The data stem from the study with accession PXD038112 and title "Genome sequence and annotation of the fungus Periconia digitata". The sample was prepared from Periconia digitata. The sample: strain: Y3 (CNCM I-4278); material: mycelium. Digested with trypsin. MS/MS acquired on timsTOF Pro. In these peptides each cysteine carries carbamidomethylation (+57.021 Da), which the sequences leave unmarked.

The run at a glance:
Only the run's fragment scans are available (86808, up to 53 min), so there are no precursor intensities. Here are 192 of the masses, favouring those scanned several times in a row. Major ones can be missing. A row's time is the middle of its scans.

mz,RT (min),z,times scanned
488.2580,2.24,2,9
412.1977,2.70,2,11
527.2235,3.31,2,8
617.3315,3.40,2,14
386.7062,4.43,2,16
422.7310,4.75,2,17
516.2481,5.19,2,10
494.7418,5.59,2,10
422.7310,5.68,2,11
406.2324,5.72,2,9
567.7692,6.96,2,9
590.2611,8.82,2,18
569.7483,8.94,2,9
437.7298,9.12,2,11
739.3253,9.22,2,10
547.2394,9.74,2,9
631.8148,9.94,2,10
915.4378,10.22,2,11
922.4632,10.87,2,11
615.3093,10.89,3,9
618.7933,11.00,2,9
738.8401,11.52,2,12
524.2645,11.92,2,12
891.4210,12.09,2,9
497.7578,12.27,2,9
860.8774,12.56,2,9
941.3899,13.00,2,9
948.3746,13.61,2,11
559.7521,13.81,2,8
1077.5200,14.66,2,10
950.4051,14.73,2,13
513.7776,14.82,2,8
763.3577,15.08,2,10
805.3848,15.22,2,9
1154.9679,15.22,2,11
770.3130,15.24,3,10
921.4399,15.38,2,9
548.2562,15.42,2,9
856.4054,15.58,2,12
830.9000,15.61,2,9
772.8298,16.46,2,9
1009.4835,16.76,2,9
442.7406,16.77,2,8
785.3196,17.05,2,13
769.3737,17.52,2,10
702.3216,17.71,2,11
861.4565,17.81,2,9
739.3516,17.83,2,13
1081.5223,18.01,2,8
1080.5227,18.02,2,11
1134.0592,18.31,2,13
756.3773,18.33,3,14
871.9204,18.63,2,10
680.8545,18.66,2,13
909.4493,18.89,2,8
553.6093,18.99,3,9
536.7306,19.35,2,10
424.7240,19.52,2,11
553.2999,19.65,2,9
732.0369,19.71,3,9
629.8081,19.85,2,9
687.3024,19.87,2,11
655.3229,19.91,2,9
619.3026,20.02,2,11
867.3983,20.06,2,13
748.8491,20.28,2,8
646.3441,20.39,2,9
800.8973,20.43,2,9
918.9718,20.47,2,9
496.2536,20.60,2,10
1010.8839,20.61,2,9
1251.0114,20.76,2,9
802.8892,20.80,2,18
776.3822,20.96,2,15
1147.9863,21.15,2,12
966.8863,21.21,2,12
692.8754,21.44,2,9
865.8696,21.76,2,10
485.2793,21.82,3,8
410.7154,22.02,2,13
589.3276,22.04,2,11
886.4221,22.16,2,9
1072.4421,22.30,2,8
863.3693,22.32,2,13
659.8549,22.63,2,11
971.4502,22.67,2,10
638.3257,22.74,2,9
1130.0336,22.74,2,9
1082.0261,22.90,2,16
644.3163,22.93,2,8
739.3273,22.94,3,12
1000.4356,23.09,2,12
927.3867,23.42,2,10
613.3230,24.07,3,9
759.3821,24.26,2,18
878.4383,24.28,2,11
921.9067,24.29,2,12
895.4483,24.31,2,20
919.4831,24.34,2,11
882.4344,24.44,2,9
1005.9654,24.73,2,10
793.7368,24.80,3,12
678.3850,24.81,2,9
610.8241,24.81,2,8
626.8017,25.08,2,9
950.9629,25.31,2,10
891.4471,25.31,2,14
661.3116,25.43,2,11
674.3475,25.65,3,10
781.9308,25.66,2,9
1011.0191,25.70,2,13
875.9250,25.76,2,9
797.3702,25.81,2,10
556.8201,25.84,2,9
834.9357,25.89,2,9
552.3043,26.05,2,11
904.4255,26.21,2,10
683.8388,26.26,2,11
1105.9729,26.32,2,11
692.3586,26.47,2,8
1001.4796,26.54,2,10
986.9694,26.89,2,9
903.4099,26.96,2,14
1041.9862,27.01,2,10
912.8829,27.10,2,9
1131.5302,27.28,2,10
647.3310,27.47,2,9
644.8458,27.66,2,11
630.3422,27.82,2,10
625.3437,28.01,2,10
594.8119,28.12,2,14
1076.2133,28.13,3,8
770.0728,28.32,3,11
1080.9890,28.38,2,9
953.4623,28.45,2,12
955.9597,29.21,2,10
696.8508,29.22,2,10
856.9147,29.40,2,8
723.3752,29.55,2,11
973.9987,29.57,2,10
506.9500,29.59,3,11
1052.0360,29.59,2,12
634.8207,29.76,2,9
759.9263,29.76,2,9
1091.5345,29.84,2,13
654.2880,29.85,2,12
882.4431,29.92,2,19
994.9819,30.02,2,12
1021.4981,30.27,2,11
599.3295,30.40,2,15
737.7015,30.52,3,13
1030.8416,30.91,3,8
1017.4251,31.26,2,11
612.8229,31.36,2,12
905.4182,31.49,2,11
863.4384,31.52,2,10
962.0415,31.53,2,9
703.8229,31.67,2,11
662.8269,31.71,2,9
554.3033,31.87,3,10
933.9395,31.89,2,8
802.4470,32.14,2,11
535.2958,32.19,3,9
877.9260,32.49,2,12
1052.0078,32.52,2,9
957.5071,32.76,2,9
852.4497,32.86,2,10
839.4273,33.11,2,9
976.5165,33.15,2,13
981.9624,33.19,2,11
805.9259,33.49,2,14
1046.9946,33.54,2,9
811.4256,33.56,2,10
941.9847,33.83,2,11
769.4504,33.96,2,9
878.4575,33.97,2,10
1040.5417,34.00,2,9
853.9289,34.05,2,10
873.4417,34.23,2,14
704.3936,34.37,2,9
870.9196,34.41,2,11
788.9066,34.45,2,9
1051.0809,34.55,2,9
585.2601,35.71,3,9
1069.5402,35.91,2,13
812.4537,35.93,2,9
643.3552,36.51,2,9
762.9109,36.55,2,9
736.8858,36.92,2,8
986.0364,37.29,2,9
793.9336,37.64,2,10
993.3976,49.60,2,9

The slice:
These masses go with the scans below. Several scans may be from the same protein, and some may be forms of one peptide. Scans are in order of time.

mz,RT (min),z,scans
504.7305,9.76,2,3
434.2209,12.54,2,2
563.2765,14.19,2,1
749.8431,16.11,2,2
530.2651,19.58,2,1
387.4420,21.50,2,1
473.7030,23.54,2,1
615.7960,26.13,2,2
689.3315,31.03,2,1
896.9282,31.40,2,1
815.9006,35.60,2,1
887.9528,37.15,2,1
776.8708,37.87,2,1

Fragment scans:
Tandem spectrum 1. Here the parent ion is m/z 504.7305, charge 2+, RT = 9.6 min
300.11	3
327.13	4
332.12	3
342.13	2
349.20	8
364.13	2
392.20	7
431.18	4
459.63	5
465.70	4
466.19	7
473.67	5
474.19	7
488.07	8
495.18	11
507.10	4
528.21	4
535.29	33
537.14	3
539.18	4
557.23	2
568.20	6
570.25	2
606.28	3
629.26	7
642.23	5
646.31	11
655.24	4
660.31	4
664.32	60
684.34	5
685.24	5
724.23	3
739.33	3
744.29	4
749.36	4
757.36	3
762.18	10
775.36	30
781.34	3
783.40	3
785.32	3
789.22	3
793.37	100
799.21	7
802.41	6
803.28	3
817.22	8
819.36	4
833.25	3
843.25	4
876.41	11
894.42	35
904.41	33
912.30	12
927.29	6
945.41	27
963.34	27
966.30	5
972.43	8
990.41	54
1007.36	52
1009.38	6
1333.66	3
Assigned peaks: 349.20: y3 | 535.29: y4 | 664.32: y5 | 793.37: y6 | 894.42: y7 | 474.19: b4 | 646.31: y5-H2O | 775.36: y6-H2O | 876.41: y7-H2O | 327.13: b3-H2O | 744.29: b6-NH3
Sequence: NTEEWTTK
Estimated probability: 99%
Source protein: Alpha-1,4 glucan phosphorylase (PDIGIT_LOCUS213, A0A9W4XCY4)

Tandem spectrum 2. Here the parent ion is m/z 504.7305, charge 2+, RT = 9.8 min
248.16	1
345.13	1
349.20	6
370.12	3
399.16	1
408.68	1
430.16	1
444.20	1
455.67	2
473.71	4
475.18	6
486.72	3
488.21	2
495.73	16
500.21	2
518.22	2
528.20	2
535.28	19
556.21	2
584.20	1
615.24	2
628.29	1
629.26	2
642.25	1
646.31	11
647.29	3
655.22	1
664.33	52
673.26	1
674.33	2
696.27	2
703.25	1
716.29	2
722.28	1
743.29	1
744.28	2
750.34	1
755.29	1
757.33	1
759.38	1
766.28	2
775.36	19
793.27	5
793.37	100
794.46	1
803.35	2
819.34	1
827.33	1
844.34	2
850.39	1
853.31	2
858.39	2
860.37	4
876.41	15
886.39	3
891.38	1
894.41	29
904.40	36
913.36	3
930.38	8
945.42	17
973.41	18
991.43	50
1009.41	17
The same precursor as scan 1 and at about the same time. The peaks in common include scan 1's y3, y4, y5, y6 and y7.
Assigned peaks: 248.16: y2 | 349.20: y3 | 535.28: y4 | 664.33: y5 | 793.37: y6 | 894.41: y7 | 646.31: y5-H2O | 775.36: y6-H2O | 876.41: y7-H2O | 642.25: b5-H2O | 743.29: b6-H2O | 744.28: b6-NH3 | 844.34: b7-H2O | 495.73: precursor-H2O 2+
Sequence: NTEEWTTK
Estimated probability: 99%
Source protein: Alpha-1,4 glucan phosphorylase (PDIGIT_LOCUS213, A0A9W4XCY4)

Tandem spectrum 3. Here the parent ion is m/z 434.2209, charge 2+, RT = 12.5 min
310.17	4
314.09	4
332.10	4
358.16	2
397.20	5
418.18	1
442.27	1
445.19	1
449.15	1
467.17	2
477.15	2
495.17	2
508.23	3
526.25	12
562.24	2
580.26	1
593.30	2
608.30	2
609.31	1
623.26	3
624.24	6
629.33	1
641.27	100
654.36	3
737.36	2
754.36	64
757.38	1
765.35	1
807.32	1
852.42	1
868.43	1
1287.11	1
Assigned peaks: 310.17: y2 | 397.20: y3 | 526.25: y4 | 641.27: y5 | 754.36: y6 | 508.23: y4-H2O | 623.26: y5-H2O | 624.24: y5-NH3 | 314.09: DES-H2O internal | 332.10: DES internal | 358.16: IDE internal | 495.17: DESY internal
Sequence: LIDESYK
Estimated probability: 99%
Source protein: Alpha-1,4 glucan phosphorylase (PDIGIT_LOCUS213, A0A9W4XCY4)

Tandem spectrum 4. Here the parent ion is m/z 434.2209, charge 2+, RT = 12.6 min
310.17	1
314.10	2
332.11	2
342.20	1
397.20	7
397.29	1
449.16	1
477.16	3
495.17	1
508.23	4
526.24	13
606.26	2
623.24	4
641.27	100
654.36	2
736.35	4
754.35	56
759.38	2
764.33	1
The same precursor as scan 3 and at about the same time. Shared peaks include scan 3's y2, y3, y4, y5 and y6.
Assigned peaks: 310.17: y2 | 397.20: y3 | 526.24: y4 | 641.27: y5 | 754.35: y6 | 342.20: b3 | 508.23: y4-H2O | 736.35: y6-H2O | 314.10: DES-H2O internal | 332.11: DES internal | 495.17: DESY internal
Sequence: LIDESYK
Estimated probability: 99%
Source protein: Alpha-1,4 glucan phosphorylase (PDIGIT_LOCUS213, A0A9W4XCY4)

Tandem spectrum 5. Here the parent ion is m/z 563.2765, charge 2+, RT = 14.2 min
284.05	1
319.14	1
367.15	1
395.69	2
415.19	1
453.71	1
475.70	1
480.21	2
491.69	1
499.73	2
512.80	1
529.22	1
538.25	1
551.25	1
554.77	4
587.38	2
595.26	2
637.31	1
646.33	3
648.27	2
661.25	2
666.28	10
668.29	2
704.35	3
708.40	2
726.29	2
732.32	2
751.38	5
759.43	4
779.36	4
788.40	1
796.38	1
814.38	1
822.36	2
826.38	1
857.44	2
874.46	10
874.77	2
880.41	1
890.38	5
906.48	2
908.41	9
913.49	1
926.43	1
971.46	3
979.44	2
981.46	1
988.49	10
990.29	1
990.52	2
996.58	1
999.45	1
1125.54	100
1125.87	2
Assigned peaks: 646.33: y6 | 759.43: y7 | 874.46: y8 | 988.49: y9 | 480.21: b4 | 551.25: b5 | 666.28: b6 | 779.36: b7 | 908.41: b8 | 979.44: b9 | 971.46: y9-NH3 | 648.27: b6-H2O | 890.38: b8-H2O | 880.41: a8 | 554.77: precursor-NH3 2+ | 1125.54: precursor
Sequence: HNDLADLEAK
Estimated probability: 99%
Source protein: 5-aminolevulinate synthase (PDIGIT_LOCUS6496, A0A9W4XUL4)

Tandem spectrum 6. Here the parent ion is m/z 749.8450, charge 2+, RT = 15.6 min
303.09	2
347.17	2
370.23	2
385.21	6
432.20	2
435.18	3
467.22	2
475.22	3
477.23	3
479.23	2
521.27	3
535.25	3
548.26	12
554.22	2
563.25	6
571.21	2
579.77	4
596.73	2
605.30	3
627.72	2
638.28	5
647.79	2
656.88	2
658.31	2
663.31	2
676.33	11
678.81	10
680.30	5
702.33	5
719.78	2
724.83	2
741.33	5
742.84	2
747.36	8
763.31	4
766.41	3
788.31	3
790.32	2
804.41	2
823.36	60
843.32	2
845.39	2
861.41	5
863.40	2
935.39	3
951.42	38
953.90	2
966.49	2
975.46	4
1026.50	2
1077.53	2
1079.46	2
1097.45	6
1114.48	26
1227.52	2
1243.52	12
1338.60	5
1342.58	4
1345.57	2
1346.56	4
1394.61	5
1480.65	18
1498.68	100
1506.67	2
Assigned peaks: 347.17: y3 | 475.22: y4 | 638.28: y5 | 823.36: y7 | 951.42: y8 | 1114.48: y9 | 1243.52: y10 | 678.81: y11 2+ | 385.21: b4 | 676.33: b6 | 747.36: b7 | 861.41: b8 | 1097.45: y9-NH3 | 1338.60: y11-H2O | 658.31: b6-H2O | 741.33: precursor-NH3 2+ | 1498.68: precursor | 477.23: AIEY internal
Sequence: AAIEYQANYQGDR
Estimated probability: 99%
Source protein: 5-aminolevulinate synthase (PDIGIT_LOCUS6496, A0A9W4XUL4)

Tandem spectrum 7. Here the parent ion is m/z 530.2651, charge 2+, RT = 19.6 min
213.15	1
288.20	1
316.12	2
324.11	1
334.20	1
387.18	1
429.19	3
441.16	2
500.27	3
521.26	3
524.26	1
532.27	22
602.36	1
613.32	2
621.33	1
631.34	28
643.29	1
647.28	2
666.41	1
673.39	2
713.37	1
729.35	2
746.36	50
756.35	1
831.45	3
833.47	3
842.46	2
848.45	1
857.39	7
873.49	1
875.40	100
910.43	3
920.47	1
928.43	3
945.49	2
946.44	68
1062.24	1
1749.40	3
Assigned peaks: 288.20: y2 | 532.27: y4 | 631.34: y5 | 746.36: y6 | 875.40: y7 | 946.44: y8 | 429.19: b4 | 643.29: b6 | 613.32: y5-H2O | 857.39: y7-H2O | 928.43: y8-H2O | 521.26: precursor-H2O 2+
Sequence: LAEDVDELR
Estimated probability: 99%
Source protein: Alpha-1,4 glucan phosphorylase (PDIGIT_LOCUS213, A0A9W4XCY4)

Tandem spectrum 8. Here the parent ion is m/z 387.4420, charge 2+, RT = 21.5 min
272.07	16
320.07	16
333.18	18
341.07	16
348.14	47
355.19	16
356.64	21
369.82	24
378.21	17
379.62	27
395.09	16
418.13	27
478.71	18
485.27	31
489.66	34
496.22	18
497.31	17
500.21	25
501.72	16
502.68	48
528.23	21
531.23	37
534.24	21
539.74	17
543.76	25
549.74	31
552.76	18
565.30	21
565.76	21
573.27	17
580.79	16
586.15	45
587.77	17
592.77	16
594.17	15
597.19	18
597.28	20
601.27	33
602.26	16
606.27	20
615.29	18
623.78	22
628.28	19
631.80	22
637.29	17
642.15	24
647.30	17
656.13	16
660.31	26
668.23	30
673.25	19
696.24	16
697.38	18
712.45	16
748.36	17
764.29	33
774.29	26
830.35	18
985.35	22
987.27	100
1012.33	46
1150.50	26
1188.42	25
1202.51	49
Assigned peaks: no ion series assigned
Sequence: unknown

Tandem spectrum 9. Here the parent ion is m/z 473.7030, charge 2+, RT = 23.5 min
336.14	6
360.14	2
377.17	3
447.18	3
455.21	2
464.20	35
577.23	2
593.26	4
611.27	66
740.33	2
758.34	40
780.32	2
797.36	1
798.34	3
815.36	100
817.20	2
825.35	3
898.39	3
Assigned peaks: 377.17: y3 | 464.20: y4 | 611.27: y5 | 758.34: y6 | 815.36: y7 | 336.14: b3 | 360.14: y3-NH3 | 447.18: y4-NH3 | 593.26: y5-H2O | 740.33: y6-H2O | 797.36: y7-H2O | 798.34: y7-NH3
Sequence: MGFFSSDR
Estimated probability: 99%
Source protein: Alpha-1,4 glucan phosphorylase (PDIGIT_LOCUS213, A0A9W4XCY4)

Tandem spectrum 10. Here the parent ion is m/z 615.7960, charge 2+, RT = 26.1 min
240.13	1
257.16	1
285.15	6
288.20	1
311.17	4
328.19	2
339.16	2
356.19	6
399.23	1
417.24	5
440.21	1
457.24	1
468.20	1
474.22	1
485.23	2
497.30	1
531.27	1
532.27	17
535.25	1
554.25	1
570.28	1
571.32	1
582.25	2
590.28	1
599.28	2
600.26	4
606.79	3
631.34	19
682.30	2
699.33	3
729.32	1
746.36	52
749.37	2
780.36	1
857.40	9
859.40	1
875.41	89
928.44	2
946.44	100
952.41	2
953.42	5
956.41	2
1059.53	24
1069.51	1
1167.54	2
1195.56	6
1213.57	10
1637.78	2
Compared with scan 7, the neutral mass is about 171.06 Da heavier. The peaks in common include scan 7's y2, y4, y5, y6, y7 and y8. Moved by the same mass: that scan's b4 to 600.26 (b6 here).
Assigned peaks: 288.20: y2 | 417.24: y3 | 532.27: y4 | 631.34: y5 | 746.36: y6 | 875.41: y7 | 946.44: y8 | 1059.53: y9 | 285.15: b3 | 356.19: b4 | 485.23: b5 | 600.26: b6 | 699.33: b7 | 399.23: y3-H2O | 857.40: y7-H2O | 928.44: y8-H2O | 339.16: b4-NH3 | 468.20: b5-NH3 | 582.25: b6-H2O | 682.30: b7-NH3 | 257.16: a3 | 457.24: a5 | 606.79: precursor-H2O 2+
Sequence: GNLAEDVDELR
Estimated probability: 99%
Source protein: Alpha-1,4 glucan phosphorylase (PDIGIT_LOCUS213, A0A9W4XCY4)

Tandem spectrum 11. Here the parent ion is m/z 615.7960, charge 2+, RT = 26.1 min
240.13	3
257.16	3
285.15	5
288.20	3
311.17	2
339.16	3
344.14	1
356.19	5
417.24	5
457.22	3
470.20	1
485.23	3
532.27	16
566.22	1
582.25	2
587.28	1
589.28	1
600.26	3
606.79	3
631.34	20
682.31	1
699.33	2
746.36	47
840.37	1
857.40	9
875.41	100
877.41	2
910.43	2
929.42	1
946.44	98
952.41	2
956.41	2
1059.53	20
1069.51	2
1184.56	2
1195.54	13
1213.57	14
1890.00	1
The same precursor as scan 10 and at about the same time. Shared peaks include scan 10's y2, y3, y4, y5, y6, y7, y8 and y9.
Assigned peaks: 288.20: y2 | 417.24: y3 | 532.27: y4 | 631.34: y5 | 746.36: y6 | 875.41: y7 | 946.44: y8 | 1059.53: y9 | 587.28: y10 2+ | 285.15: b3 | 356.19: b4 | 485.23: b5 | 600.26: b6 | 699.33: b7 | 857.40: y7-H2O | 929.42: y8-NH3 | 339.16: b4-NH3 | 582.25: b6-H2O | 682.31: b7-NH3 | 257.16: a3 | 606.79: precursor-H2O 2+ | 344.14: EDV internal | 457.22: VDEL internal
Sequence: GNLAEDVDELR
Estimated probability: 99%
Source protein: Alpha-1,4 glucan phosphorylase (PDIGIT_LOCUS213, A0A9W4XCY4)

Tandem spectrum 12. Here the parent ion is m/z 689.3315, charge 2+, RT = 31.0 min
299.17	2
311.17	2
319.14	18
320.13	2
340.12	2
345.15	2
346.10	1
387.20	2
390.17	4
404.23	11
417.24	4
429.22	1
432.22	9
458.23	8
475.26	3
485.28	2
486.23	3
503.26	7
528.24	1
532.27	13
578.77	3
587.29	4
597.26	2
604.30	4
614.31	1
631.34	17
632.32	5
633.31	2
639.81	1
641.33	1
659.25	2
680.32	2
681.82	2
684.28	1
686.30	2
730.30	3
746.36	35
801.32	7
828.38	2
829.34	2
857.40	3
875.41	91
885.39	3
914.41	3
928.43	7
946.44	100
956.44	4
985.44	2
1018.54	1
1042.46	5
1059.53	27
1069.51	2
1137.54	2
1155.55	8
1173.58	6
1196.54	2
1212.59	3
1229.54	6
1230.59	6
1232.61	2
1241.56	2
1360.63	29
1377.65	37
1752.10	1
Relative to scan 10, this peptide measures about 147.07 Da heavier. Recurring here: scan 10's y3, y4, y5, y6, y7, y8 and y9. Shifted by that mass: scan 10's b3 to 432.22 (b4 here), b4 to 503.26 (b5 here).
Assigned peaks: 417.24: y3 | 532.27: y4 | 631.34: y5 | 746.36: y6 | 875.41: y7 | 946.44: y8 | 1059.53: y9 | 1173.58: y10 | 587.29: y10 2+ | 1230.59: y11 | 319.14: b3 | 432.22: b4 | 503.26: b5 | 614.31: y5-NH3 | 857.40: y7-H2O | 928.43: y8-H2O | 1155.55: y10-H2O | 578.77: y10-NH3 2+ | 1212.59: y11-H2O | 486.23: b5-NH3 | 730.30: b7-NH3 | 828.38: b8-H2O | 404.23: a4 | 475.26: a5 | 680.32: precursor-H2O 2+
Sequence: FGNLAEDVDELR
Estimated probability: 99%
Source protein: Alpha-1,4 glucan phosphorylase (PDIGIT_LOCUS213, A0A9W4XCY4)

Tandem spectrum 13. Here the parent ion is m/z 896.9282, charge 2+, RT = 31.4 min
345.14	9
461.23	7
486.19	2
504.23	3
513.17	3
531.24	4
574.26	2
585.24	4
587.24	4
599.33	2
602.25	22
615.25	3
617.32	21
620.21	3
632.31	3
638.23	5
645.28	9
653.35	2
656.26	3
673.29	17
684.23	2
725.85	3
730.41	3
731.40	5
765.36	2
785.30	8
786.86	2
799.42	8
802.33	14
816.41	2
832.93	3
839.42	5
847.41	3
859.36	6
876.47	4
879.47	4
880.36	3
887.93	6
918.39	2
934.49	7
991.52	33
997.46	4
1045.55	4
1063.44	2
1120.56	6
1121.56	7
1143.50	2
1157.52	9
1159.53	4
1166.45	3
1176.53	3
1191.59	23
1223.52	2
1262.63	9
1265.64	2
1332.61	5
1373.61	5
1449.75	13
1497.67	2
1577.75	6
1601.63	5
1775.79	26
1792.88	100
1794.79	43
Assigned peaks: 461.23: y5 | 617.32: y7 | 730.41: y8 | 934.49: y10 | 991.52: y11 | 1120.56: y12 | 1191.59: y13 | 1262.63: y14 | 1577.75: y16 | 345.14: b3 | 602.25: b5 | 673.29: b6 | 802.33: b7 | 859.36: b8 | 1063.44: b10 | 1176.53: b11 | 1332.61: b13 | 656.26: b6-NH3 | 785.30: b7-NH3 | 574.26: a5 | 887.93: precursor-H2O 2+ | 1121.56: y12 isotope
Sequence: TNEWAAEGGFIGVGEAGK
Estimated probability: 99%
Source protein: 5-aminolevulinate synthase (PDIGIT_LOCUS6496, A0A9W4XUL4)

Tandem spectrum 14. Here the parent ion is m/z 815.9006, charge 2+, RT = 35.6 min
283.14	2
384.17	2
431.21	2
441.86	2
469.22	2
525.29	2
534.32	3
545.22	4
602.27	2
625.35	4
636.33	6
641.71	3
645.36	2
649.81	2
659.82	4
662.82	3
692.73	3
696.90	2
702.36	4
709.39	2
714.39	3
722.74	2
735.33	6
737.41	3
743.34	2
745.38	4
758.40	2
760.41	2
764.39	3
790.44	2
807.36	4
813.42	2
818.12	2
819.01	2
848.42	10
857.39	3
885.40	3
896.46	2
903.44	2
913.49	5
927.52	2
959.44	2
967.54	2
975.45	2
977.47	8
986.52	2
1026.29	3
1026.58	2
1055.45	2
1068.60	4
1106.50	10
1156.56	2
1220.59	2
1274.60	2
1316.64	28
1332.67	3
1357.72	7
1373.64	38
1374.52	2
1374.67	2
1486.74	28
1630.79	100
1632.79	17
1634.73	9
Assigned peaks: 735.33: y6 | 848.42: y7 | 977.47: y8 | 1106.50: y9 | 1316.64: y11 | 1373.64: y12 | 1486.74: y13 | 525.29: b6 | 896.46: b9 | 959.44: y8-H2O | 649.81: y11-H2O 2+ | 636.33: b7-H2O | 1630.79: precursor | 469.22: PIEE internal
Sequence: GSIGPIEEICDLAEK
Estimated probability: 99%
Source protein: 5-aminolevulinate synthase (PDIGIT_LOCUS6496, A0A9W4XUL4)

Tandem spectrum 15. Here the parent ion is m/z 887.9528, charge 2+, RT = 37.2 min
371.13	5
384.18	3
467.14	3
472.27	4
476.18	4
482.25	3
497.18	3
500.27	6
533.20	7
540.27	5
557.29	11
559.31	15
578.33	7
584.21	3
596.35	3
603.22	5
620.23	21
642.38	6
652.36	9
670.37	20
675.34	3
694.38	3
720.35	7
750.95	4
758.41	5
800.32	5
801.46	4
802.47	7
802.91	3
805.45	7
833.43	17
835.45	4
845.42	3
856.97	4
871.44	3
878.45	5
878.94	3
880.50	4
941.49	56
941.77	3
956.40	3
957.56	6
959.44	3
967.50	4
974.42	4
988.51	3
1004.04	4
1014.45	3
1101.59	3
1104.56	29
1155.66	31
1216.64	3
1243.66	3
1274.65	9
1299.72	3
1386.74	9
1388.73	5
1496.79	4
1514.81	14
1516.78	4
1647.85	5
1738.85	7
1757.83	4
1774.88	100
Assigned peaks: 801.46: y7 | 957.56: y9 | 1155.66: y11 | 578.33: y11 2+ | 1299.72: y13 | 1386.74: y14 | 1514.81: y15 | 476.18: b4 | 533.20: b5 | 620.23: b6 | 974.42: b10 | 670.37: y6-H2O | 1496.79: y15-H2O | 371.13: b3-H2O | 800.32: b8-H2O | 956.40: b10-H2O | 878.94: precursor-H2O 2+ | 1774.88: precursor
Sequence: EMQSGSPTGVLEAVLEK
Estimated probability: 90%
Source protein: 5-aminolevulinate synthase (PDIGIT_LOCUS6496, A0A9W4XUL4)

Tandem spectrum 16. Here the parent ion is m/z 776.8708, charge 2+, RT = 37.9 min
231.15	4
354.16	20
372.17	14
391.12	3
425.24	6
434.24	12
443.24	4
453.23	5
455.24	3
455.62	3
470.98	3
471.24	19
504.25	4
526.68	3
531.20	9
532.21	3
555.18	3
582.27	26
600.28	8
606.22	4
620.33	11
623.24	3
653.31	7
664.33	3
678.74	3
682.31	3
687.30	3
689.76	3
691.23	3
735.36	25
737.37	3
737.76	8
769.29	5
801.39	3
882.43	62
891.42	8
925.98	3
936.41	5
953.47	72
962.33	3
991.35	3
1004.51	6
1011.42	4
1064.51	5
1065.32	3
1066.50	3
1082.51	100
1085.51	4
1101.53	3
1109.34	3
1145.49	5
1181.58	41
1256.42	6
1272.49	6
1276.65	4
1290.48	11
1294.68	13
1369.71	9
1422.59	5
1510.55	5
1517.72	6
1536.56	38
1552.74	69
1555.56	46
Assigned peaks: 434.24: y3 | 620.33: y5 | 735.36: y6 | 882.43: y7 | 953.47: y8 | 1082.51: y9 | 1181.58: y10 | 1294.68: y11 | 372.17: b3 | 471.24: b4 | 600.28: b5 | 1064.51: y9-H2O | 1276.65: y11-H2O | 354.16: b3-H2O | 453.23: b4-H2O | 582.27: b5-H2O | 653.31: b6-H2O | 1101.53: b10-H2O | 1552.74: precursor
Sequence: EELVEAFDSVWTK
Estimated probability: 98%
Source protein: 5-aminolevulinate synthase (PDIGIT_LOCUS6496, A0A9W4XUL4)

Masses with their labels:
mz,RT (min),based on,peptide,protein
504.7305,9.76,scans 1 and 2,NTEEWTTK,"Alpha-1,4 glucan phosphorylase (A0A9W4XCY4)"
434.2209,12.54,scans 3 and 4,LIDESYK,"Alpha-1,4 glucan phosphorylase (A0A9W4XCY4)"
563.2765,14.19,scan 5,HNDLADLEAK,5-aminolevulinate synthase (A0A9W4XUL4)
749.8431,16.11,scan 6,AAIEYQANYQGDR,5-aminolevulinate synthase (A0A9W4XUL4)
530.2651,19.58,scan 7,LAEDVDELR,"Alpha-1,4 glucan phosphorylase (A0A9W4XCY4)"
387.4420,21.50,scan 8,not assigned,-
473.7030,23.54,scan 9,MGFFSSDR,"Alpha-1,4 glucan phosphorylase (A0A9W4XCY4)"
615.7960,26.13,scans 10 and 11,GNLAEDVDELR,"Alpha-1,4 glucan phosphorylase (A0A9W4XCY4)"
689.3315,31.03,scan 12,FGNLAEDVDELR,"Alpha-1,4 glucan phosphorylase (A0A9W4XCY4)"
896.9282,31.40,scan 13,TNEWAAEGGFIGVGEAGK,5-aminolevulinate synthase (A0A9W4XUL4)
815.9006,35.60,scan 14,GSIGPIEEICDLAEK,5-aminolevulinate synthase (A0A9W4XUL4)
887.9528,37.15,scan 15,EMQSGSPTGVLEAVLEK,5-aminolevulinate synthase (A0A9W4XUL4)
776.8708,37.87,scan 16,EELVEAFDSVWTK,5-aminolevulinate synthase (A0A9W4XUL4)

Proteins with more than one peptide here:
- Scans 1, 2, 3, 4, 7, 9, 10, 11 and 12: 6 peptides of Alpha-1,4 glucan phosphorylase (PDIGIT_LOCUS213, A0A9W4XCY4). These scans cover residues 766-777, 838-852 and 860-867 of its 891 residues.
- Scans 5, 6, 13, 14, 15 and 16: 6 peptides of 5-aminolevulinate synthase (PDIGIT_LOCUS6496, A0A9W4XUL4). These scans cover residues 296-305, 327-341, 437-449, 532-544, 550-567 and 587-603 of its 616 residues.